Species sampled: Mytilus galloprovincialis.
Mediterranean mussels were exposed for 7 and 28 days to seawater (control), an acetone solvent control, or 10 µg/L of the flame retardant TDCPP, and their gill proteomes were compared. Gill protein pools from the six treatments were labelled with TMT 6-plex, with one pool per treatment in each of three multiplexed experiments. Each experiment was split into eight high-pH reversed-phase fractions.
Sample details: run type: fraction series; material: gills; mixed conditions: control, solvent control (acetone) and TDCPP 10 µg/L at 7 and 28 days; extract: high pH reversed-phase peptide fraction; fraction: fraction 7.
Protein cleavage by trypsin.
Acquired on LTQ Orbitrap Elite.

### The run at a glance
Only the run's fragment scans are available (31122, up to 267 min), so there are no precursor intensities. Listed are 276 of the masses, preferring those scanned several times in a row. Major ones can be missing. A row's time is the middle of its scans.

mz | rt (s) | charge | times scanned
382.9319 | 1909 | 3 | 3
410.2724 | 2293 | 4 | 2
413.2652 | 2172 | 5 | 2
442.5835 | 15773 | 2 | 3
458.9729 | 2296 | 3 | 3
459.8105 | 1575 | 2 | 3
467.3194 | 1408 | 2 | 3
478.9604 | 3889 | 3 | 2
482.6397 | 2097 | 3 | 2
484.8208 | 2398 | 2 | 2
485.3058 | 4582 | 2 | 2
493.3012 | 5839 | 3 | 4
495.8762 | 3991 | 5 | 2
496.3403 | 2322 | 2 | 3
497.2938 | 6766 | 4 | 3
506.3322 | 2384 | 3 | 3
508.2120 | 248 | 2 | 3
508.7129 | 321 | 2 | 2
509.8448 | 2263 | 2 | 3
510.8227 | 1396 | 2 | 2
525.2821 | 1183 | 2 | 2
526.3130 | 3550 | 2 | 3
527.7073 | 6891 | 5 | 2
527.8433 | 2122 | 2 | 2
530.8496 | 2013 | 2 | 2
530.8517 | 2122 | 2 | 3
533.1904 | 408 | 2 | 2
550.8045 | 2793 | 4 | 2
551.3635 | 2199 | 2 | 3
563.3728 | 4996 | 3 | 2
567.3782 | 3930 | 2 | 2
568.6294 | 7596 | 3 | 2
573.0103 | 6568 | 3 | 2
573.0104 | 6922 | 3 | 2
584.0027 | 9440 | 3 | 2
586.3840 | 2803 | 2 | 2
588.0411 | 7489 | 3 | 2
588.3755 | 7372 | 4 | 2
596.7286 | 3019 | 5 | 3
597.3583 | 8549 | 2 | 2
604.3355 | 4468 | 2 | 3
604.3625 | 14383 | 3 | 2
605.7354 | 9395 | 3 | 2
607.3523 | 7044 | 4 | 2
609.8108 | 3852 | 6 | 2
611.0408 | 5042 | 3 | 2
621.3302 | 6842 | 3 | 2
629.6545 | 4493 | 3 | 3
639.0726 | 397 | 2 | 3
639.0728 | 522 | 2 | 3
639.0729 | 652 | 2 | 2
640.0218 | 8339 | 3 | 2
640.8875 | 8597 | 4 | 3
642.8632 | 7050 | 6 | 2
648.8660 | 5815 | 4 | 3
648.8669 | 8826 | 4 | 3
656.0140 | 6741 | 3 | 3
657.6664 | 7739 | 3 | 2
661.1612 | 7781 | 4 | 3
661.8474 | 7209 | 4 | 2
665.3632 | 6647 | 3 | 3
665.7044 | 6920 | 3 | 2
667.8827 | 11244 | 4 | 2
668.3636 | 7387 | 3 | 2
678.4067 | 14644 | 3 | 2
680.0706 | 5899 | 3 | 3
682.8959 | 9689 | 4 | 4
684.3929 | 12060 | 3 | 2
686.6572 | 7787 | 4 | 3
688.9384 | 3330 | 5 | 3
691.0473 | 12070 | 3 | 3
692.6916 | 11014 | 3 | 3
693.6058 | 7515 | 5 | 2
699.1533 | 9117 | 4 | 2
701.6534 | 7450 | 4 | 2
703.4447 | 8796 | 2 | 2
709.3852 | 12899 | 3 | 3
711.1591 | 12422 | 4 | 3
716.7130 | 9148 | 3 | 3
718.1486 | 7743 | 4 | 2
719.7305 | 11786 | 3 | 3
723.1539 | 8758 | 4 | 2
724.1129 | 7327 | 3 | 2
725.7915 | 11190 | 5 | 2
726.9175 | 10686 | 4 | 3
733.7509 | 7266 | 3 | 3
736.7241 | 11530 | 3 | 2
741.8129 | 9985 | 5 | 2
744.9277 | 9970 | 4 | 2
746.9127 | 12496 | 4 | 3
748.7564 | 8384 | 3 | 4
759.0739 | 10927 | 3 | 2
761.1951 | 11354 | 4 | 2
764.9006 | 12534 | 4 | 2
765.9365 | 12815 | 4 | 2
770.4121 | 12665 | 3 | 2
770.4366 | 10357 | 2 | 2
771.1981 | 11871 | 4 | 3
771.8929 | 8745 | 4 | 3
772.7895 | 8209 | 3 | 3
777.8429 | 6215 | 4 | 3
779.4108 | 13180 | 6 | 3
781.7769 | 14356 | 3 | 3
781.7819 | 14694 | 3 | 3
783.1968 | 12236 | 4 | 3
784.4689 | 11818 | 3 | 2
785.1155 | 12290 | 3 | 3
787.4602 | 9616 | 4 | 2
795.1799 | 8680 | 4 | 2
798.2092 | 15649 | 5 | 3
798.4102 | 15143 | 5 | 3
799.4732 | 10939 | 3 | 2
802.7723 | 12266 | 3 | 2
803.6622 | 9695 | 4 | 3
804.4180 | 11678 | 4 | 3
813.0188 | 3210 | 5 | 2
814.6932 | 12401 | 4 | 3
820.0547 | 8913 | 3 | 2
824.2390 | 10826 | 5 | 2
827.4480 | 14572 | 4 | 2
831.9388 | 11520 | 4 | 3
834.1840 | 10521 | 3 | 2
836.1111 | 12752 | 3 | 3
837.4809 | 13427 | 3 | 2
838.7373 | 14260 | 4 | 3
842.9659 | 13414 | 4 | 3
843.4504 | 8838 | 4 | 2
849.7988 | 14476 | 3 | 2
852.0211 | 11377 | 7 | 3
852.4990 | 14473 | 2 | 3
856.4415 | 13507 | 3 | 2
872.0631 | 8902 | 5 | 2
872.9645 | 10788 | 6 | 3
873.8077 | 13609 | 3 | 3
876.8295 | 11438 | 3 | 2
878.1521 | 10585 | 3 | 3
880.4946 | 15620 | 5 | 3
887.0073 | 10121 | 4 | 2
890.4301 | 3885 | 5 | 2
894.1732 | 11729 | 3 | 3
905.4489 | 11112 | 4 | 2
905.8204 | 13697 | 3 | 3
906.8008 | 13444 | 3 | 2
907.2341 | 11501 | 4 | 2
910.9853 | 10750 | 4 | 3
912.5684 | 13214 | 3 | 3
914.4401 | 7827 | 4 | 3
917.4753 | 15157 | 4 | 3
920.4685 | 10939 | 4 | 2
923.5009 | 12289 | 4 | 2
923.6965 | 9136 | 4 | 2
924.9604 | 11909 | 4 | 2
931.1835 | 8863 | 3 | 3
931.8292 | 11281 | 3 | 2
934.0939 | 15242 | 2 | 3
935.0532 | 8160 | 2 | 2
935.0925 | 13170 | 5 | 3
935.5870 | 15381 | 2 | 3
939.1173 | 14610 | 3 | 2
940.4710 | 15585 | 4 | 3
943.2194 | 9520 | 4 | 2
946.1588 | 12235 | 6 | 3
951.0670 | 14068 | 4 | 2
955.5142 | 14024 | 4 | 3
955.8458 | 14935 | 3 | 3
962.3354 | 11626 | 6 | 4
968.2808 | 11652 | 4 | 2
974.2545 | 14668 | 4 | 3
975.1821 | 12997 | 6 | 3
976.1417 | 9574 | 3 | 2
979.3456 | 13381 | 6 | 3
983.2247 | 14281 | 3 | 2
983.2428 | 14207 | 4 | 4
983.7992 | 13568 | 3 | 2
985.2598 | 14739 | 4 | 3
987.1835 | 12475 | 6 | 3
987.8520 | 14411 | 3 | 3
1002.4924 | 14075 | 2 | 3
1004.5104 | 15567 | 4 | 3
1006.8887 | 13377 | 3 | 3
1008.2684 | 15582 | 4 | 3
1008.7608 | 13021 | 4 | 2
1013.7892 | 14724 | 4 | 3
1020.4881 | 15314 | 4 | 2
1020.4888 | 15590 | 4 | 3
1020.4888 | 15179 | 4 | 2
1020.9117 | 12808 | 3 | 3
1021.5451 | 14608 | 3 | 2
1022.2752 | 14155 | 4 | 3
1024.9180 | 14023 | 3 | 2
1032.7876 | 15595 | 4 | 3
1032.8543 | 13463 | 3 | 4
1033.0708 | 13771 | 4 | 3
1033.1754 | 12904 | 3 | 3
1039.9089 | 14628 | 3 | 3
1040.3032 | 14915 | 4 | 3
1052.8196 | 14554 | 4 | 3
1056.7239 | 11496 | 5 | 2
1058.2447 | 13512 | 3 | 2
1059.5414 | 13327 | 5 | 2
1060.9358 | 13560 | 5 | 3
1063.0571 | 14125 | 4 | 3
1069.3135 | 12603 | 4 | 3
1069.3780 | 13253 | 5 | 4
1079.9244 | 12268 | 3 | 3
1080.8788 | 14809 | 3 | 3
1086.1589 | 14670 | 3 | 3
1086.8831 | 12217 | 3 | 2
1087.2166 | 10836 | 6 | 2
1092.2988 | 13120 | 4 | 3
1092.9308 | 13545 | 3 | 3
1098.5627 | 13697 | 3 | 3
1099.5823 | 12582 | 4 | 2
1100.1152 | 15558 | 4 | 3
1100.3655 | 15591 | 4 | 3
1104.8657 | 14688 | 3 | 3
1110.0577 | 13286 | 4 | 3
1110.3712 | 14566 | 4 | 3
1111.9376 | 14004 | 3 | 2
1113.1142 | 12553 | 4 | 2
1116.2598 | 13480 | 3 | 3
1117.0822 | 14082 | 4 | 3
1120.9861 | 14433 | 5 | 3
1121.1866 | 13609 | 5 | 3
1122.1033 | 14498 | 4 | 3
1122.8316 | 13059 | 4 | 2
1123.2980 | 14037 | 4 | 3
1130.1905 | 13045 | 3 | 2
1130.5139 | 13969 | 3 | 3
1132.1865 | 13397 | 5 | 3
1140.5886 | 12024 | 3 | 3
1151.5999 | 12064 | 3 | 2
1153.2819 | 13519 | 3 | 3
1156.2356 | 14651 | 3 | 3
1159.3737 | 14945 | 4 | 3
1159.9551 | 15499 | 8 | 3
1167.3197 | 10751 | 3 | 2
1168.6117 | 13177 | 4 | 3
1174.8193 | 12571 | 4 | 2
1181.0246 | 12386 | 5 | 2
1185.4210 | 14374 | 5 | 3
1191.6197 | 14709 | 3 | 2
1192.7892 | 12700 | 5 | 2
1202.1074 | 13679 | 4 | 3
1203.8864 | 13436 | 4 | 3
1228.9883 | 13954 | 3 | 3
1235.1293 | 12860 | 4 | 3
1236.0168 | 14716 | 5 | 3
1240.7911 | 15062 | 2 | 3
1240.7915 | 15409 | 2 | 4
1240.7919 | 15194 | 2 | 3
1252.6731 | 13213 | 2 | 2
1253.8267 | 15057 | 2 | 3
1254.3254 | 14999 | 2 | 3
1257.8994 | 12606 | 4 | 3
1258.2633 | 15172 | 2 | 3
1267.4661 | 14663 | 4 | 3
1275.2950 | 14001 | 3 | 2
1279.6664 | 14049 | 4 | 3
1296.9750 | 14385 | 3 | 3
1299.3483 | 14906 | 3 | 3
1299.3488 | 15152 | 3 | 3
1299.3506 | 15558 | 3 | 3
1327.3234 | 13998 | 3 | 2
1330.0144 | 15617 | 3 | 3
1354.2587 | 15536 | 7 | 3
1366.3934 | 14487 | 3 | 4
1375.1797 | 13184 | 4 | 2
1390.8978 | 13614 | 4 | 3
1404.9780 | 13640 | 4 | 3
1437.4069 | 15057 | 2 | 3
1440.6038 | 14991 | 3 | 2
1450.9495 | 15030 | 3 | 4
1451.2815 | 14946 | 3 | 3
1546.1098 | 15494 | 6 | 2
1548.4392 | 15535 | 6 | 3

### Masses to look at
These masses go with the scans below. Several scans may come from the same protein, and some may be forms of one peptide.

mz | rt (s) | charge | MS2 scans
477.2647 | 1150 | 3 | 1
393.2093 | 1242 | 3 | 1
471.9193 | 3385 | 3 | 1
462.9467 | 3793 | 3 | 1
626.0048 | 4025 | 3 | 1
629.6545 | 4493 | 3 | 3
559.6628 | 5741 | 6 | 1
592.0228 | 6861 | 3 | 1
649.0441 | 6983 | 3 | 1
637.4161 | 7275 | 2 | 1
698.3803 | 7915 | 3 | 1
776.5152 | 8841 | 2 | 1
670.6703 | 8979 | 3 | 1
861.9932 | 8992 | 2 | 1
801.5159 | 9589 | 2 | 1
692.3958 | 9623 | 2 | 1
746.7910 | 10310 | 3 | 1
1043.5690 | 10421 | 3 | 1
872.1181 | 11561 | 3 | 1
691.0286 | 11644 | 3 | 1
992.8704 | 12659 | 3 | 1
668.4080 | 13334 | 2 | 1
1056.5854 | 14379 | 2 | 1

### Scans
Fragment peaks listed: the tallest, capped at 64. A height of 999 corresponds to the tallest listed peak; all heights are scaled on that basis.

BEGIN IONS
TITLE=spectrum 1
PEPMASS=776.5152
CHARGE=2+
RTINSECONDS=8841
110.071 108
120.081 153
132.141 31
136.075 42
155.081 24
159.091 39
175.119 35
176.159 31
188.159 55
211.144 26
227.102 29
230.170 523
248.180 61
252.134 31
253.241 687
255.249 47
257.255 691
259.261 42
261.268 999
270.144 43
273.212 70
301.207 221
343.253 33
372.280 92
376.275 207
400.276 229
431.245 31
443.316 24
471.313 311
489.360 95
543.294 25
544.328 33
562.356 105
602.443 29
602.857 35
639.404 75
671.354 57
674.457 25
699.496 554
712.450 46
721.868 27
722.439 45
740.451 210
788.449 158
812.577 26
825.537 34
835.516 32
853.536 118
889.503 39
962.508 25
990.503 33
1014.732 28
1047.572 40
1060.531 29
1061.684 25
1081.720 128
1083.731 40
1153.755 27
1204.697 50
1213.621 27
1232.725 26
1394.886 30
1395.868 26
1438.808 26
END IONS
Proposed peptide: [TMT6plex]-AVAPATIPILK[TMT6plex] - 0.99
Source protein: Mitochondria-eating protein C-terminal domain-containing protein (MGAL_10B048980, A0A8B6BW48)
Assigned peaks:
| m/z | ion |
|---|---|
| 699.50 | y_4 |
| 230.17 | cleaved tag |
| 471.31 | b_3 |
| 400.28 | b_2 |
| 301.21 | b_1 |
| 740.45 | b_6 |
| 376.28 | y_1 |
| 1081.72 | y_8 |
| 853.54 | b_7 |
| 489.36 | y_2 |
| 372.28 | a_2 |
| 639.40 | b_5 |
| 273.21 | a_1 |
| 722.44 | b_6-H2O |
| 270.14 | internal PAT |
| 825.54 | a_7 |
| 835.52 | b_7-H2O |
| 252.13 | internal PAT-H2O |
| 602.44 | y_3 |
| 812.58 | y_5 |
| 443.32 | a_3 |

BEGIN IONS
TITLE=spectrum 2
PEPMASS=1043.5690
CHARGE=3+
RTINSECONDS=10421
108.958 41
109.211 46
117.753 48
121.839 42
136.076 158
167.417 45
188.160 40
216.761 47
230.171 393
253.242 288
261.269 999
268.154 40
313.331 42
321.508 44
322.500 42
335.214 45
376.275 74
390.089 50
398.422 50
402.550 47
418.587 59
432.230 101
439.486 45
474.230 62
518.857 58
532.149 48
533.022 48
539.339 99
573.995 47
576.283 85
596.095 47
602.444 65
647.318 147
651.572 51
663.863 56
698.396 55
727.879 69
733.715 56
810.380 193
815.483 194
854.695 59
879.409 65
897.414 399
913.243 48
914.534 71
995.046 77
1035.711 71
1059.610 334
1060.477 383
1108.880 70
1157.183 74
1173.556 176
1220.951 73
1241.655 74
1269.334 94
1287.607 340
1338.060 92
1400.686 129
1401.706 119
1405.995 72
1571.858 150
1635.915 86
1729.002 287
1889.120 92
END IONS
Proposed peptide: [TMT6plex]-SDGSAYSYINLPTNK[TMT6plex]PFYLYK[TMT6plex] - 0.99
Source protein: Apextrin C-terminal domain-containing protein (MGAL_10B070013, A0A8B6EE30)
Assigned peaks:
| m/z | ion |
|---|---|
| 897.41 | b_7 |
| 230.17 | cleaved tag |
| 1060.48 | b_8 |
| 1287.61 | b_10 |
| 1059.61 | y_6 |
| 1729.00 | y_10 |
| 815.48 | y_4 |
| 810.38 | b_6 |
| 1173.56 | b_9 |
| 136.08 | Y immonium |
| 647.32 | b_5 |
| 1400.69 | b_11 |
| 432.23 | b_2 |
| 539.34 | y_2 |
| 576.28 | b_4 |
| 376.28 | y_1 |
| 914.53 | internal PTNK[TMT6plex]PF |
| 879.41 | b_7-H2O |

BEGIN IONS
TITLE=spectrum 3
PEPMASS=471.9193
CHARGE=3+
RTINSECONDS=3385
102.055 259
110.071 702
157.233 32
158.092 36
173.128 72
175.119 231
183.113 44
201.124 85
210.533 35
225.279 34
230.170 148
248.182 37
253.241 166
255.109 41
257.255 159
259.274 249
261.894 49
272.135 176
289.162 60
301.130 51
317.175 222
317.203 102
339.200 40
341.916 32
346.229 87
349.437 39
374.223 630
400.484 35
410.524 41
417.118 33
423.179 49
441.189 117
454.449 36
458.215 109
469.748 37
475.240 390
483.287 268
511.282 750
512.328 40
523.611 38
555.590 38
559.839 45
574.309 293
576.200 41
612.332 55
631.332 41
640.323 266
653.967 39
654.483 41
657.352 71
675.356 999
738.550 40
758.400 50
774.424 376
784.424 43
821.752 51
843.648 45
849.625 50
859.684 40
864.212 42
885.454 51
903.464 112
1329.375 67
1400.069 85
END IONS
Proposed peptide: [TMT6plex]-SGHEVTVWNR - 0.99
Source protein: Cytokine-like nuclear factor N-PAC (MGAL_10B076947, A0A8B6GPA0)
Assigned peaks:
| m/z | ion |
|---|---|
| 675.36 | y_5 |
| 511.28 | b_3 |
| 110.07 | H immonium |
| 374.22 | b_2 |
| 475.24 | y_3 |
| 774.42 | y_6 |
| 574.31 | y_4 |
| 483.29 | a_3 |
| 640.32 | b_4 |
| 102.06 | E immonium |
| 175.12 | y_1 |
| 272.14 | y_2-NH3 |
| 230.17 | cleaved tag |
| 903.46 | y_7 |
| 458.22 | y_3-NH3 |
| 317.20 | b_1 |
| 346.23 | a_2 |
| 201.12 | internal VT |
| 173.13 | internal VT-CO |
| 289.16 | y_2 |
| 612.33 | a_4 |
| 301.13 | internal WN |
| 885.45 | y_7-H2O |
| 183.11 | internal VT-H2O |
| 158.09 | y_1-NH3 |

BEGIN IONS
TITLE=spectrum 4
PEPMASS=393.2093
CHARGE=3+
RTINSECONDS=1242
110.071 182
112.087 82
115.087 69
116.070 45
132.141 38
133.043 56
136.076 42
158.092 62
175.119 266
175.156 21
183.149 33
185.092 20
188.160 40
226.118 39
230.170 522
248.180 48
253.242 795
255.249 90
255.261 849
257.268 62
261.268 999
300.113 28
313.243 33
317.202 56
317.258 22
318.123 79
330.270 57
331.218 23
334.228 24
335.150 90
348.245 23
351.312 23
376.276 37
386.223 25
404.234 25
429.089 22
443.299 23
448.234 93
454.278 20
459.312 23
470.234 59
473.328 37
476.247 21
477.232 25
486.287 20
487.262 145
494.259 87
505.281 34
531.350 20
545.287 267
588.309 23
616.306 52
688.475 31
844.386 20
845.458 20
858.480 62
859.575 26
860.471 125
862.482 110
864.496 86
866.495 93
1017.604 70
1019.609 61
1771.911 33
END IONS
Proposed peptide: [TMT6plex]-SC[Carbamidomethyl]RPIC[Carbamidomethyl]R - 0.95
Source protein: Uncharacterized protein (MGAL_10B021685, A0A8B6E213)
Assigned peaks:
| m/z | ion |
|---|---|
| 230.17 | cleaved tag |
| 545.29 | y_4 |
| 175.12 | y_1 |
| 448.23 | y_3 |
| 335.15 | y_2 |
| 112.09 | R-NH3 immonium |
| 318.12 | y_2-NH3 |
| 158.09 | y_1-NH3 |
| 317.20 | b_1 |
| 133.04 | C(cam) immonium |
| 616.31 | b_3-NH3 |
| 477.23 | b_2 |
| 844.39 | y_6-NH3 |

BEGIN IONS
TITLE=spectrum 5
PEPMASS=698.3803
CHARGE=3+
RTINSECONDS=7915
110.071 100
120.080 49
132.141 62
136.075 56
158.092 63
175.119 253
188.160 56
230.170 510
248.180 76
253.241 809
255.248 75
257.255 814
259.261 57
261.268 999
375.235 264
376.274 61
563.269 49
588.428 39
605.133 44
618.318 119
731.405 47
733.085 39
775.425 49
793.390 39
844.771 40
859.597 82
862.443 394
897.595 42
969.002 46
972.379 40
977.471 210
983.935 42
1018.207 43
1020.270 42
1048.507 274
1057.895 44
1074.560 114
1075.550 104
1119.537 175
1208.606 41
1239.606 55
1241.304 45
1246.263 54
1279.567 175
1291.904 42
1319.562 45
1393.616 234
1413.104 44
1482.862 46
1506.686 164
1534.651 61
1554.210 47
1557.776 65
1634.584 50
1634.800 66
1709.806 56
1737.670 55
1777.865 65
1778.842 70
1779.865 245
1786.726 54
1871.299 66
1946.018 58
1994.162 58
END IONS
Proposed peptide: [TMT6plex]-K[TMT6plex]LNC[Carbamidomethyl]AADMLQDSLR - 0.99
Source protein: EF-hand domain-containing protein (MGAL_10B044847, A0A8B6BEK1)
Assigned peaks:
| m/z | ion |
|---|---|
| 230.17 | cleaved tag |
| 862.44 | y_7 |
| 1048.51 | y_9 |
| 375.24 | y_3 |
| 175.12 | y_1 |
| 1393.62 | y_12 |
| 977.47 | y_8 |
| 1119.54 | y_10 |
| 1279.57 | y_11 |
| 1506.69 | y_13 |
| 618.32 | y_5 |
| 158.09 | y_1-NH3 |
| 731.41 | y_6 |

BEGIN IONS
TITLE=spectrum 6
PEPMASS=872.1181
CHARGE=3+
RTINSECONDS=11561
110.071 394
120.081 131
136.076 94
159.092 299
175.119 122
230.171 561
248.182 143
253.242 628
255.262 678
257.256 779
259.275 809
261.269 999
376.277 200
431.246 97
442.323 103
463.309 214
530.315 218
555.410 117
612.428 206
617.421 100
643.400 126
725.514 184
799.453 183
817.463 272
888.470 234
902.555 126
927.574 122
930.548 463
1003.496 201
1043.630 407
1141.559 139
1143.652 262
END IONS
Proposed peptide: [TMT6plex]-NSVISSLIWMNHDYFDSK[TMT6plex] - 0.99
Source protein: Mitochondria-eating protein C-terminal domain-containing protein (MGAL_10B048980, A0A8B6BW48)
Assigned peaks:
| m/z | ion |
|---|---|
| 230.17 | cleaved tag |
| 930.55 | b_7 |
| 1043.63 | b_8 |
| 110.07 | H immonium |
| 159.09 | W immonium |
| 817.46 | b_6 |
| 888.47 | y_5 |
| 530.32 | b_3 |
| 463.31 | y_2 |
| 1003.50 | y_6 |
| 376.28 | y_1 |
| 799.45 | b_6-H2O |
| 120.08 | F immonium |
| 643.40 | b_4 |
| 902.56 | a_7 |
| 431.25 | b_2 |
| 136.08 | Y immonium |

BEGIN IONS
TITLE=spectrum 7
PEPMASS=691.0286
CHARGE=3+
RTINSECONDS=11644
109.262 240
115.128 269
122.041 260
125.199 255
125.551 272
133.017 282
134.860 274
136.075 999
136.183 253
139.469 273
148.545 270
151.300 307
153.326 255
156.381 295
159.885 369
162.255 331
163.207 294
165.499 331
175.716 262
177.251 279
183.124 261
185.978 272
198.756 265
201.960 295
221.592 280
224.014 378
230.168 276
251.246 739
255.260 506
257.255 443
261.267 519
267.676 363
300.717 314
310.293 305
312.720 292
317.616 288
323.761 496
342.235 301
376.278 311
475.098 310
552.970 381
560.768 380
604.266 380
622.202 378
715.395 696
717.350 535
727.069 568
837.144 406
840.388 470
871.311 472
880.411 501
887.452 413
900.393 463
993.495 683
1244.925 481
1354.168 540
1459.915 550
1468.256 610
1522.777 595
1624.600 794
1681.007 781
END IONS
Proposed peptide: [TMT6plex]-IWEGYSLLYIEGNER - 0.90
Source protein: Collagen, type IV, alpha (MGAL_10B042321, A0A8B6CLB1)
Assigned peaks:
| m/z | ion |
|---|---|
| 136.08 | Y immonium |
| 715.40 | b_4 |
| 993.50 | y_8 |
| 717.35 | y_6 |
| 880.41 | y_7 |
| 604.27 | y_5 |
| 230.17 | cleaved tag |

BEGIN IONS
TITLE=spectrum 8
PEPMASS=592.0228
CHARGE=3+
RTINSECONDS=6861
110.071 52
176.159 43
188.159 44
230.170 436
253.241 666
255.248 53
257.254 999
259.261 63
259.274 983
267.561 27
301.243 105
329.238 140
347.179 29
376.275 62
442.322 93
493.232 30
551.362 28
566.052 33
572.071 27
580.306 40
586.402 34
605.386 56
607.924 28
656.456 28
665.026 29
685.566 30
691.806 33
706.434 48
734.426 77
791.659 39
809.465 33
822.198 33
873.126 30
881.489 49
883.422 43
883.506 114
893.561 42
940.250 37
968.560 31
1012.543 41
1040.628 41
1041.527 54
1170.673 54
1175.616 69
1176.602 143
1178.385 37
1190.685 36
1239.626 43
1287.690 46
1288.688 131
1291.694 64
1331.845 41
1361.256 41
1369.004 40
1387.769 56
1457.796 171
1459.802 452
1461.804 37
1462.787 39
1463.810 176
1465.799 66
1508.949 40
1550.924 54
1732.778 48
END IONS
Proposed peptide: [TMT6plex]-VIYEFC[Carbamidomethyl]K[TMT6plex]K[TMT6plex] - 0.90
Source protein: Mitochondria-eating protein C-terminal domain-containing protein (MGAL_10B048980, A0A8B6BW48)
Assigned peaks:
| m/z | ion |
|---|---|
| 230.17 | cleaved tag |
| 329.24 | b_1 |
| 301.24 | a_1 |
| 442.32 | b_2 |
| 734.43 | b_4 |
| 376.28 | y_1 |
| 605.39 | b_3 |
| 1041.53 | b_6 |
| 881.49 | b_5 |
| 706.43 | a_4 |
| 893.56 | y_3 |
| 1040.63 | y_4 |

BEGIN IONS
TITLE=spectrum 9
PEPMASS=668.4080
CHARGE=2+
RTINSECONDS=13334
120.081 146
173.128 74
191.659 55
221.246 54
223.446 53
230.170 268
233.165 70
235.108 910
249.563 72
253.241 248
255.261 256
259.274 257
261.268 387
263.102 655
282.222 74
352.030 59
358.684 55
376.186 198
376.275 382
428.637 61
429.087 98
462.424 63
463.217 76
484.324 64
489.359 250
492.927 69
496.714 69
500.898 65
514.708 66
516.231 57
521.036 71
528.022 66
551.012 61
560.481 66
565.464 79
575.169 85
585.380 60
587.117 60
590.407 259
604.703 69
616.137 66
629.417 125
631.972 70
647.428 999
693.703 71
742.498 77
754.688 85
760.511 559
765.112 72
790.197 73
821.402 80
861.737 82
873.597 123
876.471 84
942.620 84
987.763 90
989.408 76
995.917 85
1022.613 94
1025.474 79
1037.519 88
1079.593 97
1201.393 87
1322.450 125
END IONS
Proposed peptide: DFLSLLGTLK[TMT6plex] - 0.99
Source protein: EF-hand domain-containing protein (MGAL_10B044847, A0A8B6BEK1)
Assigned peaks:
| m/z | ion |
|---|---|
| 647.43 | y_4 |
| 235.11 | a_2 |
| 263.10 | b_2 |
| 760.51 | y_5 |
| 376.28 | y_1 |
| 230.17 | cleaved tag |
| 590.41 | y_3 |
| 489.36 | y_2 |
| 376.19 | b_3 |
| 120.08 | F immonium |
| 629.42 | y_4-H2O |
| 873.60 | y_6 |
| 942.62 | y_7-H2O |
| 742.50 | y_5-H2O |
| 463.22 | b_4 |

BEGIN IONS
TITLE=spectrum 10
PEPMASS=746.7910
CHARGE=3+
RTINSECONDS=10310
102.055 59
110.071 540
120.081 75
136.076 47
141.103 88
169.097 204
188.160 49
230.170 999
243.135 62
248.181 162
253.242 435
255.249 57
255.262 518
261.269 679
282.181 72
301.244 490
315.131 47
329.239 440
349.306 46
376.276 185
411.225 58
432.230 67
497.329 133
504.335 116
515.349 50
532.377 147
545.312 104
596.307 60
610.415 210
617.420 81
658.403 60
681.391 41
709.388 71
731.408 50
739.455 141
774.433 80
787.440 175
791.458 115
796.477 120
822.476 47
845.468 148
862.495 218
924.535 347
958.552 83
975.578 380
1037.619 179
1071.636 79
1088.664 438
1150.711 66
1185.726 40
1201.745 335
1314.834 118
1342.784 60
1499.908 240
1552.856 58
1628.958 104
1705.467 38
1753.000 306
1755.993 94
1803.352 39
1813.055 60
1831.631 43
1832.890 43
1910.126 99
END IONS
Proposed peptide: [TMT6plex]-VPALEGQLIILASGDRK[TMT6plex] - 0.99
Source protein: Cytokine-like nuclear factor N-PAC (MGAL_10B076947, A0A8B6GPA0)
Assigned peaks:
| m/z | ion |
|---|---|
| 230.17 | cleaved tag |
| 301.24 | a_1 |
| 329.24 | b_1 |
| 1088.66 | y_8 |
| 975.58 | y_7 |
| 924.54 | b_7 |
| 1201.75 | y_9 |
| 1499.91 | y_12 |
| 862.50 | y_6 |
| 610.42 | b_4 |
| 169.10 | internal PA |
| 376.28 | y_1 |
| 1037.62 | b_8 |
| 845.47 | y_6-NH3 |
| 532.38 | y_2 |
| 739.46 | b_5 |
| 497.33 | b_3 |
| 796.48 | b_6 |
| 1314.83 | y_10 |
| 791.46 | y_5 |
| 1628.96 | y_13 |
| 1910.13 | y_16 |
| 141.10 | internal PA-CO |
| 958.55 | y_7-NH3 |
| 774.43 | y_5-NH3 |
| 1071.64 | y_8-NH3 |
| 282.18 | internal PAL |
| 1150.71 | b_9 |
| 243.14 | internal LE |
| 596.31 | internal PALEGQ |
| 102.06 | E immonium |
| 411.23 | internal PALE |
| 515.35 | y_2-NH3 |
| 315.13 | internal EGQ |

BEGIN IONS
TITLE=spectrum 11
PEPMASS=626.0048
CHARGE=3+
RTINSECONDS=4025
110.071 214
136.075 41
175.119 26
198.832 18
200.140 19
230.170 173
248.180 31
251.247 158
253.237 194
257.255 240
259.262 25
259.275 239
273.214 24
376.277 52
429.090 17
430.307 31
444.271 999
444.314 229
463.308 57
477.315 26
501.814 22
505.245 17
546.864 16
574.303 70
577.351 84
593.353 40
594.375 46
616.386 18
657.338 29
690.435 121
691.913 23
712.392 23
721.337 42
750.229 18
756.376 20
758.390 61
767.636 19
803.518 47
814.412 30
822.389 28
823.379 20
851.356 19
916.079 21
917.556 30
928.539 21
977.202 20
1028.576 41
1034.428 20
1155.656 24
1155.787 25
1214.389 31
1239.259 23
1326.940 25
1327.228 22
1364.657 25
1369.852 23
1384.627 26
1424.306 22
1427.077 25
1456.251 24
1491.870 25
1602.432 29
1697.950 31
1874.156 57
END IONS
Proposed peptide: [TMT6plex]-SEAGM[Oxidation]THNILNSK[TMT6plex] - 0.99
Source protein: EF-hand domain-containing protein (MGAL_10B044847, A0A8B6BEK1)
Assigned peaks:
| m/z | ion |
|---|---|
| 110.07 | H immonium |
| 230.17 | cleaved tag |
| 690.44 | y_4 |
| 577.35 | y_3 |
| 574.30 | b_4 |
| 758.39 | b_6-CH4SO |
| 463.31 | y_2 |
| 376.28 | y_1 |
| 803.52 | y_5 |
| 721.34 | b_5 |
| 917.56 | y_6 |
| 657.34 | b_5-CH4SO |
| 822.39 | b_6 |
| 1155.66 | y_8 |

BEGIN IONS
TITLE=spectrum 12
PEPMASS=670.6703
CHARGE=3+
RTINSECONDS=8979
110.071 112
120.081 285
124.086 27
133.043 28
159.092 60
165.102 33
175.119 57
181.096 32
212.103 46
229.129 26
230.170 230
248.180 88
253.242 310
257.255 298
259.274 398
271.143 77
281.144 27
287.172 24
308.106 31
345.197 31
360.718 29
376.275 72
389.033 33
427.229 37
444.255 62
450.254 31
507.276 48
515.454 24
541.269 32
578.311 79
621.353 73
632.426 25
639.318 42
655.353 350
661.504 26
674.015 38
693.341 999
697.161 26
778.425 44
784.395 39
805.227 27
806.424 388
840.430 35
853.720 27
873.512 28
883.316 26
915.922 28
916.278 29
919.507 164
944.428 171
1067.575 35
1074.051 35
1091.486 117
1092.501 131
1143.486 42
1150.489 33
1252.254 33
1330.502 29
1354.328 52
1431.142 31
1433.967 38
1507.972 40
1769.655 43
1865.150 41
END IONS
Proposed peptide: [TMT6plex]-GYGADLIFC[Carbamidomethyl]EPNPTAR - 0.99
Source protein: Serine racemase (MGAL_10B036410, A0A8B6D8G7)
Assigned peaks:
| m/z | ion |
|---|---|
| 693.34 | b_5 |
| 806.42 | b_6 |
| 655.35 | y_6 |
| 120.08 | F immonium |
| 230.17 | cleaved tag |
| 944.43 | y_8 |
| 919.51 | b_7 |
| 1091.49 | y_9 |
| 578.31 | b_4 |
| 271.14 | y_5-NH3 2+ |
| 444.26 | y_4 |
| 175.12 | y_1 |
| 507.28 | b_3 |
| 212.10 | internal PN |
| 778.43 | a_6 |
| 784.40 | y_7 |
| 427.23 | y_4-NH3 |
| 165.10 | y_3-H2O 2+ |
| 541.27 | y_5-NH3 |
| 450.25 | b_2 |
| 308.11 | internal FC[Carbamidomethyl] |
| 133.04 | C(cam) immonium |
| 229.13 | y_2-NH3 |

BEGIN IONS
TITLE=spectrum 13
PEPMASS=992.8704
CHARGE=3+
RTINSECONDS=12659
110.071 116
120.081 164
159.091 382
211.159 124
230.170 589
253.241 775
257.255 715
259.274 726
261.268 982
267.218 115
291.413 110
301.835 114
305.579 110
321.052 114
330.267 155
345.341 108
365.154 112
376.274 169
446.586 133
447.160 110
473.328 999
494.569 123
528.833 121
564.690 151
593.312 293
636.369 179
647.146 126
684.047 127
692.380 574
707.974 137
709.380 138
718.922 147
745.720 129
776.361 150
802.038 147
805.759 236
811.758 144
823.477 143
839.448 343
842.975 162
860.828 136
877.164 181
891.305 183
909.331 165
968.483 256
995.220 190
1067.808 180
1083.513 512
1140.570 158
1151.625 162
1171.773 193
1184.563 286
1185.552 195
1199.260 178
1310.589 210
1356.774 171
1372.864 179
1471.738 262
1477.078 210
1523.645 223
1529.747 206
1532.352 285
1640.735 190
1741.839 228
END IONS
Proposed peptide: [TMT6plex]-FSEVFEDTWSNAYEVLK[TMT6plex]PK[TMT6plex] - 0.99
Source protein: Mitochondria-eating protein C-terminal domain-containing protein (MGAL_10B048980, A0A8B6BW48)
Assigned peaks:
| m/z | ion |
|---|---|
| 473.33 | y_2 |
| 230.17 | cleaved tag |
| 692.38 | b_4 |
| 1083.51 | b_7 |
| 159.09 | W immonium |
| 839.45 | b_5 |
| 593.31 | b_3 |
| 1184.56 | b_8 |
| 968.48 | b_6 |
| 1171.77 | y_6 |
| 376.27 | y_1 |
| 120.08 | F immonium |

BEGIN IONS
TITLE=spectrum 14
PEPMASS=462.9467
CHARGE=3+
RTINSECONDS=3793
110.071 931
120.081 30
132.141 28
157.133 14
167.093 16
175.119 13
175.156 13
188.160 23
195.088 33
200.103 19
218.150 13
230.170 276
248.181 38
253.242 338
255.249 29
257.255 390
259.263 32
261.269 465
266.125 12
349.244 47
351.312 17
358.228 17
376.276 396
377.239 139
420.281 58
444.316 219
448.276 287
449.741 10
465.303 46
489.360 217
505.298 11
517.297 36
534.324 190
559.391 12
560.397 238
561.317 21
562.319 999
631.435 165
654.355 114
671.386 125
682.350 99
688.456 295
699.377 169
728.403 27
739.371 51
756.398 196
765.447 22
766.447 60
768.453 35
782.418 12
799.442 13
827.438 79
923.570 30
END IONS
Proposed peptide: [TMT6plex]-FANHGAAIK[TMT6plex] - 0.99
Source protein: Splicing factor, proline- and glutamine-rich (MGAL_10B093700, A0A8B6G424)
Assigned peaks:
| m/z | ion |
|---|---|
| 562.32 | b_3 |
| 110.07 | H immonium |
| 376.28 | y_1 |
| 688.46 | y_5 |
| 448.28 | b_2 |
| 230.17 | cleaved tag |
| 560.40 | y_3 |
| 489.36 | y_2 |
| 756.40 | b_5 |
| 534.32 | a_3 |
| 699.38 | b_4 |
| 631.44 | y_4 |
| 377.24 | b_1 |
| 671.39 | a_4 |
| 682.35 | b_4-NH3 |
| 827.44 | b_6 |
| 420.28 | a_2 |
| 739.37 | b_5-NH3 |
| 349.24 | a_1 |
| 195.09 | internal HG |
| 120.08 | F immonium |
| 728.40 | a_5 |
| 200.10 | internal GAA |
| 167.09 | internal HG-CO |
| 799.44 | a_6 |
| 266.13 | internal HGA |
| 449.74 | b_7 2+ |

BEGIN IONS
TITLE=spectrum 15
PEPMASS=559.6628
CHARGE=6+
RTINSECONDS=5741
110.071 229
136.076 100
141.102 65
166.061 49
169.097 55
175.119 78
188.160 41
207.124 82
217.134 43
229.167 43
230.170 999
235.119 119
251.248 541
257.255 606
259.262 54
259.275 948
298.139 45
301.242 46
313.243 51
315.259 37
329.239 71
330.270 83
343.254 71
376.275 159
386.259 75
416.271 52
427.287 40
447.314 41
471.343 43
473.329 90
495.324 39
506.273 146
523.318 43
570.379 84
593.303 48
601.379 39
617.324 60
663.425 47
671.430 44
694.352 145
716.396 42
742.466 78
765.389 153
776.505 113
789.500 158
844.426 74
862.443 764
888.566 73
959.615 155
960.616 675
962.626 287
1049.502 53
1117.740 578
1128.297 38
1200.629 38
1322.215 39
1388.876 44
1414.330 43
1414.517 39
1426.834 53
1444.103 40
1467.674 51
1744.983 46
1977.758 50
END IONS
Proposed peptide: [TMT6plex]-K[TMT6plex]LEESLSK[TMT6plex]PAEPHK[TMT6plex]PATSPFSR - 0.90
Source protein: Glycogenin glucosyltransferase (MGAL_10B012400, A0A8B6HP07)
Assigned peaks:
| m/z | ion |
|---|---|
| 230.17 | cleaved tag |
| 862.44 | y_8 |
| 110.07 | H immonium |
| 765.39 | y_7 |
| 506.27 | y_4 |
| 694.35 | y_6 |
| 175.12 | y_1 |
| 844.43 | y_8-H2O |
| 593.30 | y_5 |
| 523.32 | b_5 2+ |

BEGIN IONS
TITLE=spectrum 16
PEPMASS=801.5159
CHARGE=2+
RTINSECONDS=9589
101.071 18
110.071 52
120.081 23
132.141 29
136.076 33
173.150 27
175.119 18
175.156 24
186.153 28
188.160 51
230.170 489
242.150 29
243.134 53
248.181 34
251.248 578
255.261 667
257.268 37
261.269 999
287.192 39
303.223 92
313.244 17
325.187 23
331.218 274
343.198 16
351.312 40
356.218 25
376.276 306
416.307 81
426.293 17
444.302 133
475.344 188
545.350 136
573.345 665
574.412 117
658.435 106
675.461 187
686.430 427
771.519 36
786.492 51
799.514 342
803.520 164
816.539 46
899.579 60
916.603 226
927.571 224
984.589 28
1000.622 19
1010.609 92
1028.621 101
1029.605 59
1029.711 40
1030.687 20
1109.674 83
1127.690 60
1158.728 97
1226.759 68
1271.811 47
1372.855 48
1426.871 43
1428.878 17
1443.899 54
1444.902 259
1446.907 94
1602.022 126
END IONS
Proposed peptide: [TMT6plex]-TIEILQTVVK[TMT6plex] - 0.99
Source protein: Mitochondria-eating protein C-terminal domain-containing protein (MGAL_10B048980, A0A8B6BW48)
Assigned peaks:
| m/z | ion |
|---|---|
| 573.35 | b_3 |
| 230.17 | cleaved tag |
| 686.43 | b_4 |
| 799.51 | b_5 |
| 376.28 | y_1 |
| 331.22 | b_1 |
| 916.60 | y_6 |
| 927.57 | b_6 |
| 475.34 | y_2 |
| 675.46 | y_4 |
| 803.52 | y_5 |
| 545.35 | a_3 |
| 444.30 | b_2 |
| 1602.02 | p |
| 574.41 | y_3 |
| 658.44 | y_4-NH3 |
| 1028.62 | b_7 |
| 1158.73 | y_8 |
| 303.22 | a_1 |
| 1010.61 | b_7-H2O |
| 1109.67 | b_8-H2O |
| 416.31 | a_2 |
| 1226.76 | b_9 |
| 899.58 | y_6-NH3 |
| 1127.69 | b_8 |
| 243.13 | internal IE |
| 786.49 | y_5-NH3 |
| 1271.81 | y_9 |
| 771.52 | a_5 |
| 242.15 | internal LQ |
| 356.22 | internal IEI |
| 325.19 | internal LQT-H2O |
| 1000.62 | a_7 |
| 101.07 | Q immonium |
| 426.29 | b_2-H2O |
| 343.20 | internal LQT |

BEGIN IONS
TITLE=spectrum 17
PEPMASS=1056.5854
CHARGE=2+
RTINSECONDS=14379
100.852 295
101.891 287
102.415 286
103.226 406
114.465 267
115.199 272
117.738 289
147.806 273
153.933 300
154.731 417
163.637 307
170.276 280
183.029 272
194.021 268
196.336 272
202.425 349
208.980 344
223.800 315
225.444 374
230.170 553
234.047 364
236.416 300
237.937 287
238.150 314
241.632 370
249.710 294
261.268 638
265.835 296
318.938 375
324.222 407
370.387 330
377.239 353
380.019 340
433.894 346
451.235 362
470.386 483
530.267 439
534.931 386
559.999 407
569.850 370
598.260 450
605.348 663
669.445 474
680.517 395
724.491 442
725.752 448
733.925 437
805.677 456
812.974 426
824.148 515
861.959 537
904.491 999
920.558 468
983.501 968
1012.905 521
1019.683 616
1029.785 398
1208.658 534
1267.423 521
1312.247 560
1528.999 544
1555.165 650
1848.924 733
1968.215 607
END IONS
Proposed peptide: [TMT6plex]-FLDIADLIPQLNPGGSGR - 0.60; other - 0.40
Source protein: EF-hand domain-containing protein (MGAL_10B044847, A0A8B6BEK1), if the peptide is right
Assigned peaks:
| m/z | ion |
|---|---|
| 904.49 | b_6 |
| 605.35 | b_3 |
| 230.17 | cleaved tag |
| 1208.66 | y_12 |
| 530.27 | y_6 |
| 377.24 | b_1 |

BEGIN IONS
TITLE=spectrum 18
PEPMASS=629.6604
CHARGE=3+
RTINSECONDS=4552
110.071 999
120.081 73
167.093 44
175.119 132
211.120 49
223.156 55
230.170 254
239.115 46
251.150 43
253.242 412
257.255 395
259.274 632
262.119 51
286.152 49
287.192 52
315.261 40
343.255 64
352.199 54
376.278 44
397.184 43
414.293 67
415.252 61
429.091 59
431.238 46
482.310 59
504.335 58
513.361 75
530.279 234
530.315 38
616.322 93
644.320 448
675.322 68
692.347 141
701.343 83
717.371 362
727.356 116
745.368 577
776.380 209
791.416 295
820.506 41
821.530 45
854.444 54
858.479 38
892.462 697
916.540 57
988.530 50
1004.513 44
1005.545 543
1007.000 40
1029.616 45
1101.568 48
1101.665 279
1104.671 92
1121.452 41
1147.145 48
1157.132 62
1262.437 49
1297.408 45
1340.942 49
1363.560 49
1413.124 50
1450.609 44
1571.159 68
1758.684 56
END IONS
Proposed peptide: [TMT6plex]-GQDNTHLTVNFQQR - 0.99
Source protein: Band 7 domain-containing protein (MGAL_10B038988, A0A8B6CU95)
Assigned peaks:
| m/z | ion |
|---|---|
| 110.07 | H immonium |
| 892.46 | y_7 |
| 745.37 | b_5 |
| 1005.55 | y_8 |
| 644.32 | b_4 |
| 717.37 | a_5 |
| 791.42 | y_6 |
| 230.17 | cleaved tag |
| 530.28 | b_3 |
| 692.35 | y_5 |
| 175.12 | y_1 |
| 727.36 | b_5-H2O |
| 616.32 | a_4 |
| 120.08 | F immonium |
| 675.32 | y_5-NH3 |
| 415.25 | b_2 |
| 223.16 | internal HL-CO |
| 352.20 | internal THL |
| 287.19 | b_1 |
| 262.12 | internal NF |
| 988.53 | y_8-NH3 |
| 286.15 | y_2-NH3 |
| 211.12 | internal TH-CO |
| 431.24 | y_3 |
| 239.12 | internal TH |
| 251.15 | internal HL |

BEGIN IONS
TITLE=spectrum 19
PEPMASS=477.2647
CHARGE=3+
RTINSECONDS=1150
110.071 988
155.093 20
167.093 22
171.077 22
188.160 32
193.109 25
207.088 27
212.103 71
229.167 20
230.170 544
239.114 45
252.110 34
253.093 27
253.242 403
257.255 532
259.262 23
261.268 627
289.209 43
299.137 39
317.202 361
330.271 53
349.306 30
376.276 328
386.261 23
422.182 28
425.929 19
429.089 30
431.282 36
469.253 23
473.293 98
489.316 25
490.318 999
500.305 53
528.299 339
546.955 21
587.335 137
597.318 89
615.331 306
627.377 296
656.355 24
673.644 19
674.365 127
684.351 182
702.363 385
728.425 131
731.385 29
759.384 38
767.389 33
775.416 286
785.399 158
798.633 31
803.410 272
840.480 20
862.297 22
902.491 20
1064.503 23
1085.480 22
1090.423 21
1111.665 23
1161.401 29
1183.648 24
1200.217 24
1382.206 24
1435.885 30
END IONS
Proposed peptide: [TMT6plex]-SPNSSTHNK[TMT6plex] - 0.99
Source protein: Cytokine-like nuclear factor N-PAC (MGAL_10B076947, A0A8B6GPA0)
Assigned peaks:
| m/z | ion |
|---|---|
| 490.32 | y_2 |
| 110.07 | H immonium |
| 230.17 | cleaved tag |
| 702.36 | b_5 |
| 317.20 | b_1 |
| 528.30 | b_3 |
| 376.28 | y_1 |
| 615.33 | b_4 |
| 627.38 | y_3 |
| 775.42 | a_6 |
| 803.41 | b_6 |
| 684.35 | b_5-H2O |
| 785.40 | b_6-H2O |
| 587.34 | a_4 |
| 728.43 | y_4 |
| 674.37 | a_5 |
| 473.29 | y_2-NH3 |
| 597.32 | b_4-H2O |
| 212.10 | internal PN |
| 500.31 | a_3 |
| 239.11 | internal TH |
| 289.21 | a_1 |
| 299.14 | internal PNS |
| 252.11 | internal HN |
| 386.26 | a_2 |
| 902.49 | y_6 |

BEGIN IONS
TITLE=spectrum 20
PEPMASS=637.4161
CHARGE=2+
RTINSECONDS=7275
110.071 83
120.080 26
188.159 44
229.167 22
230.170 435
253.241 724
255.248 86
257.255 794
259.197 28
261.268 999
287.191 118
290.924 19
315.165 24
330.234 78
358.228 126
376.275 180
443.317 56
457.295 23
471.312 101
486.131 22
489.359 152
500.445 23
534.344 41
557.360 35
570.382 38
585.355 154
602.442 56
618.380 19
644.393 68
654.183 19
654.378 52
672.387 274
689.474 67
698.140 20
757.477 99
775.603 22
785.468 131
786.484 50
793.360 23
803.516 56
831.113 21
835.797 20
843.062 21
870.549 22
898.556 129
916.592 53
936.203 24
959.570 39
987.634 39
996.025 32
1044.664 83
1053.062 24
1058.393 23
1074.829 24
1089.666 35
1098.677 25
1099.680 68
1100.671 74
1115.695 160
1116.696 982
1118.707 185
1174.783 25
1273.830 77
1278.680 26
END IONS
Proposed peptide: [TMT6plex]-GALNSILK[TMT6plex] - 0.99
Source protein: Serine racemase (MGAL_10B036410, A0A8B6D8G7)
Assigned peaks:
| m/z | ion |
|---|---|
| 230.17 | cleaved tag |
| 672.39 | b_5 |
| 376.28 | y_1 |
| 585.36 | b_4 |
| 489.36 | y_2 |
| 785.47 | b_6 |
| 898.56 | b_7 |
| 358.23 | b_2 |
| 287.19 | b_1 |
| 471.31 | b_3 |
| 757.48 | a_6 |
| 330.23 | a_2 |
| 644.39 | a_5 |
| 689.47 | y_4 |
| 443.32 | a_3 |
| 803.52 | y_5 |
| 602.44 | y_3 |
| 916.59 | y_6 |
| 654.38 | b_5-H2O |
| 786.48 | y_5-NH3 |
| 987.63 | y_7 |
| 557.36 | a_4 |
| 259.20 | a_1 |
| 315.17 | internal LNS |

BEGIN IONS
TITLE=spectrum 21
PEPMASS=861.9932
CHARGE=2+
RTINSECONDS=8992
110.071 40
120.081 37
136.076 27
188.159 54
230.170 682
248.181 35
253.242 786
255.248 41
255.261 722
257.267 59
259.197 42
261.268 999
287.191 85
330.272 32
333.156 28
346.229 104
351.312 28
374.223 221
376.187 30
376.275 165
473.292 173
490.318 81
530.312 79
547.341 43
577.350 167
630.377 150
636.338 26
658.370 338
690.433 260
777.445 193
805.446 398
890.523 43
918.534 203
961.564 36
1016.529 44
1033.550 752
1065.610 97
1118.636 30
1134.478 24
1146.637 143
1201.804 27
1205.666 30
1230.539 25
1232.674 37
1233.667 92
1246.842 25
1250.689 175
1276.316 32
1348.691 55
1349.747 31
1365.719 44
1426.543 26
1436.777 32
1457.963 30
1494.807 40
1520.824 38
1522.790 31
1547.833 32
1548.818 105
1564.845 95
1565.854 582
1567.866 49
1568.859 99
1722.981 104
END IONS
Proposed peptide: [TMT6plex]-GSVGQFLDLSNK[TMT6plex] - 0.99
Source protein: Adenylyl cyclase-associated protein (MGAL_10B048341, A0A8B6HDD1)
Assigned peaks:
| m/z | ion |
|---|---|
| 1033.55 | b_8 |
| 230.17 | cleaved tag |
| 805.45 | b_6 |
| 658.37 | b_5 |
| 690.43 | y_4 |
| 374.22 | b_2 |
| 777.45 | a_6 |
| 1250.69 | y_9 |
| 473.29 | b_3 |
| 577.35 | y_3 |
| 376.28 | y_1 |
| 630.38 | a_5 |
| 1146.64 | b_9 |
| 1722.98 | p |
| 346.23 | a_2 |
| 1065.61 | y_7 |
| 1233.67 | b_10 |
| 287.19 | b_1 |
| 490.32 | y_2 |
| 530.31 | b_4 |
| 1016.53 | b_8-NH3 |
| 259.20 | a_1 |
| 120.08 | F immonium |
| 1232.67 | y_9-H2O |
| 376.19 | internal FLD |
| 1118.64 | a_9 |
| 1205.67 | a_10 |
| 333.16 | internal GQF |

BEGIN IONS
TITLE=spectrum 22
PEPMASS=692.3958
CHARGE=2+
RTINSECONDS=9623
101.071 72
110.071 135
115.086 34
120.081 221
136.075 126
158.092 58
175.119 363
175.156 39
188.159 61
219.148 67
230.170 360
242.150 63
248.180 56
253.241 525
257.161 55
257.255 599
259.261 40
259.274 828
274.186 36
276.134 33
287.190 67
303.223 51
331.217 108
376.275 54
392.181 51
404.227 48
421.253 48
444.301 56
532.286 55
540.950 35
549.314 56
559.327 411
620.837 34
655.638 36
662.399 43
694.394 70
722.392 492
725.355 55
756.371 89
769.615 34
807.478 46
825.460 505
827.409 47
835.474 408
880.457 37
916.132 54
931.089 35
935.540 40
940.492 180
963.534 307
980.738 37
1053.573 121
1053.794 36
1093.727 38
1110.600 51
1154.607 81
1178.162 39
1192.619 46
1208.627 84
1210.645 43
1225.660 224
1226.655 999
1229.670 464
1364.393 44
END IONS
Proposed peptide: [TMT6plex]-TLDYLQFVR - 0.99
Source protein: EF-hand domain-containing protein (MGAL_10B044847, A0A8B6BEK1)
Assigned peaks:
| m/z | ion |
|---|---|
| 825.46 | y_6 |
| 722.39 | b_4 |
| 559.33 | b_3 |
| 835.47 | b_5 |
| 175.12 | y_1 |
| 230.17 | cleaved tag |
| 963.53 | b_6 |
| 120.08 | F immonium |
| 940.49 | y_7 |
| 136.08 | Y immonium |
| 1053.57 | y_8 |
| 331.22 | b_1 |
| 101.07 | Q immonium |
| 694.39 | a_4 |
| 158.09 | y_1-NH3 |
| 444.30 | b_2 |
| 549.31 | y_4 |
| 257.16 | y_2-NH3 |
| 532.29 | y_4-NH3 |
| 303.22 | a_1 |
| 1110.60 | b_7 |
| 392.18 | internal LDY |
| 404.23 | y_3-NH3 |
| 421.25 | y_3 |
| 807.48 | a_5 |
| 662.40 | y_5 |
| 935.54 | a_6 |
| 274.19 | y_2 |

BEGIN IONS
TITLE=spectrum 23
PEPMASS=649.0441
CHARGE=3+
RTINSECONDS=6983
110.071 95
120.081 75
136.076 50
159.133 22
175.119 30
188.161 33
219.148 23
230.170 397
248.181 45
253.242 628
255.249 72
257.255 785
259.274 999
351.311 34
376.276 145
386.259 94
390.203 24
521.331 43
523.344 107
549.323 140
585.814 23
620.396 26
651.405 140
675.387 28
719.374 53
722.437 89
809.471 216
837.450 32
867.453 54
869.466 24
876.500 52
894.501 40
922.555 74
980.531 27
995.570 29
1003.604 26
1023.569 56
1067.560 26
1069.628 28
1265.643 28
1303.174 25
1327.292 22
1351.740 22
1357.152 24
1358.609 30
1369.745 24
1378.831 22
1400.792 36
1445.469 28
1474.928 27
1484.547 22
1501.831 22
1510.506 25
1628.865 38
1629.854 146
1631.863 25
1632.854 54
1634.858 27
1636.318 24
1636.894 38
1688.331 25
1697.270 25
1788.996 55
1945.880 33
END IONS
Proposed peptide: [TMT6plex]-C[Carbamidomethyl]K[TMT6plex]EFISAGAFK[TMT6plex] - 0.99
Source protein: Cytokine-like nuclear factor N-PAC (MGAL_10B076947, A0A8B6GPA0)
Assigned peaks:
| m/z | ion |
|---|---|
| 230.17 | cleaved tag |
| 809.47 | y_6 |
| 376.28 | y_1 |
| 651.41 | y_4 |
| 523.34 | y_2 |
| 722.44 | y_5 |
| 120.08 | F immonium |
| 922.56 | y_7 |
| 1023.57 | b_4 |
| 876.50 | b_3 |
| 995.57 | a_4 |
| 1069.63 | y_8 |
| 390.20 | b_1 |
| 1351.74 | b_8 |

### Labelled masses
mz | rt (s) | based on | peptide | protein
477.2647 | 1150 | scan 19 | [TMT6plex]-SPNSSTHNK[TMT6plex] | Cytokine-like nuclear factor N-PAC (A0A8B6GPA0)
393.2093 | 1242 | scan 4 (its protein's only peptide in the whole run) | [TMT6plex]-SC[Carbamidomethyl]RPIC[Carbamidomethyl]R | Uncharacterized protein (A0A8B6E213) (rests on one peptide)
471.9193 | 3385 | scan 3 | [TMT6plex]-SGHEVTVWNR | Cytokine-like nuclear factor N-PAC (A0A8B6GPA0)
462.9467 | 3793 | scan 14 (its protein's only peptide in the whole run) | [TMT6plex]-FANHGAAIK[TMT6plex] | Splicing factor, proline- and glutamine-rich (A0A8B6G424) (rests on one peptide)
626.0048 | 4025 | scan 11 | [TMT6plex]-SEAGM[Oxidation]THNILNSK[TMT6plex] | EF-hand domain-containing protein (A0A8B6BEK1)
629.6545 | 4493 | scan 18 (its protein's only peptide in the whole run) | [TMT6plex]-GQDNTHLTVNFQQR | Band 7 domain-containing protein (A0A8B6CU95) (rests on one peptide)
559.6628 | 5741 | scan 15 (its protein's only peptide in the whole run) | [TMT6plex]-K[TMT6plex]LEESLSK[TMT6plex]PAEPHK[TMT6plex]PATSPFSR | Glycogenin glucosyltransferase (A0A8B6HP07) (rests on one peptide)
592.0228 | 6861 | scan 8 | [TMT6plex]-VIYEFC[Carbamidomethyl]K[TMT6plex]K[TMT6plex] | Mitochondria-eating protein C-terminal domain-containing protein (A0A8B6BW48)
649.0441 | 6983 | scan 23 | [TMT6plex]-C[Carbamidomethyl]K[TMT6plex]EFISAGAFK[TMT6plex] | Cytokine-like nuclear factor N-PAC (A0A8B6GPA0)
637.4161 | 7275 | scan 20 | [TMT6plex]-GALNSILK[TMT6plex] | Serine racemase (A0A8B6D8G7)
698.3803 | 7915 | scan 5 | [TMT6plex]-K[TMT6plex]LNC[Carbamidomethyl]AADMLQDSLR | EF-hand domain-containing protein (A0A8B6BEK1)
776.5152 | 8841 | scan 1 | [TMT6plex]-AVAPATIPILK[TMT6plex] | Mitochondria-eating protein C-terminal domain-containing protein (A0A8B6BW48)
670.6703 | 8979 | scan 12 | [TMT6plex]-GYGADLIFC[Carbamidomethyl]EPNPTAR | Serine racemase (A0A8B6D8G7)
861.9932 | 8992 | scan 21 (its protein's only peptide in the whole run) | [TMT6plex]-GSVGQFLDLSNK[TMT6plex] | Adenylyl cyclase-associated protein (A0A8B6HDD1) (rests on one peptide)
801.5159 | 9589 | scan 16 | [TMT6plex]-TIEILQTVVK[TMT6plex] | Mitochondria-eating protein C-terminal domain-containing protein (A0A8B6BW48)
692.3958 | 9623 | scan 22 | [TMT6plex]-TLDYLQFVR | EF-hand domain-containing protein (A0A8B6BEK1)
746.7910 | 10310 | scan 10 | [TMT6plex]-VPALEGQLIILASGDRK[TMT6plex] | Cytokine-like nuclear factor N-PAC (A0A8B6GPA0)
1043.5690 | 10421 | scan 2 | [TMT6plex]-SDGSAYSYINLPTNK[TMT6plex]PFYLYK[TMT6plex] | Apextrin C-terminal domain-containing protein (A0A8B6EE30)
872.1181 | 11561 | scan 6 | [TMT6plex]-NSVISSLIWMNHDYFDSK[TMT6plex] | Mitochondria-eating protein C-terminal domain-containing protein (A0A8B6BW48)
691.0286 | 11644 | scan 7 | [TMT6plex]-IWEGYSLLYIEGNER | Collagen, type IV, alpha (A0A8B6CLB1)
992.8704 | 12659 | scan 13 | [TMT6plex]-FSEVFEDTWSNAYEVLK[TMT6plex]PK[TMT6plex] | Mitochondria-eating protein C-terminal domain-containing protein (A0A8B6BW48)
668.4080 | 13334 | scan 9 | DFLSLLGTLK[TMT6plex] | EF-hand domain-containing protein (A0A8B6BEK1)
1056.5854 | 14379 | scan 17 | [TMT6plex]-FLDIADLIPQLNPGGSGR (uncertain) | EF-hand domain-containing protein (A0A8B6BEK1), if the peptide is right

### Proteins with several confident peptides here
- Scans 1, 6, 8, 13 and 16: 5 peptides of Mitochondria-eating protein C-terminal domain-containing protein (MGAL_10B048980, A0A8B6BW48). These scans cover residues 185-202, 380-398, 415-432 and 479-489 of its 583 residues.
- Scans 3, 10, 19 and 23: 4 peptides of Cytokine-like nuclear factor N-PAC (MGAL_10B076947, A0A8B6GPA0). These scans cover residues 59-67, 111-120, 125-135 and 214-230 of its 312 residues.
- Scans 5, 9, 11 and 22: 4 peptides of EF-hand domain-containing protein (MGAL_10B044847, A0A8B6BEK1). These scans cover residues 462-474, 509-518, 698-706 and 738-751 of its 948 residues. Scan 17 may belong here too.
- Scans 12 and 20: 2 peptides of Serine racemase (MGAL_10B036410, A0A8B6D8G7). These scans cover residues 57-64 and 116-131 of its 331 residues.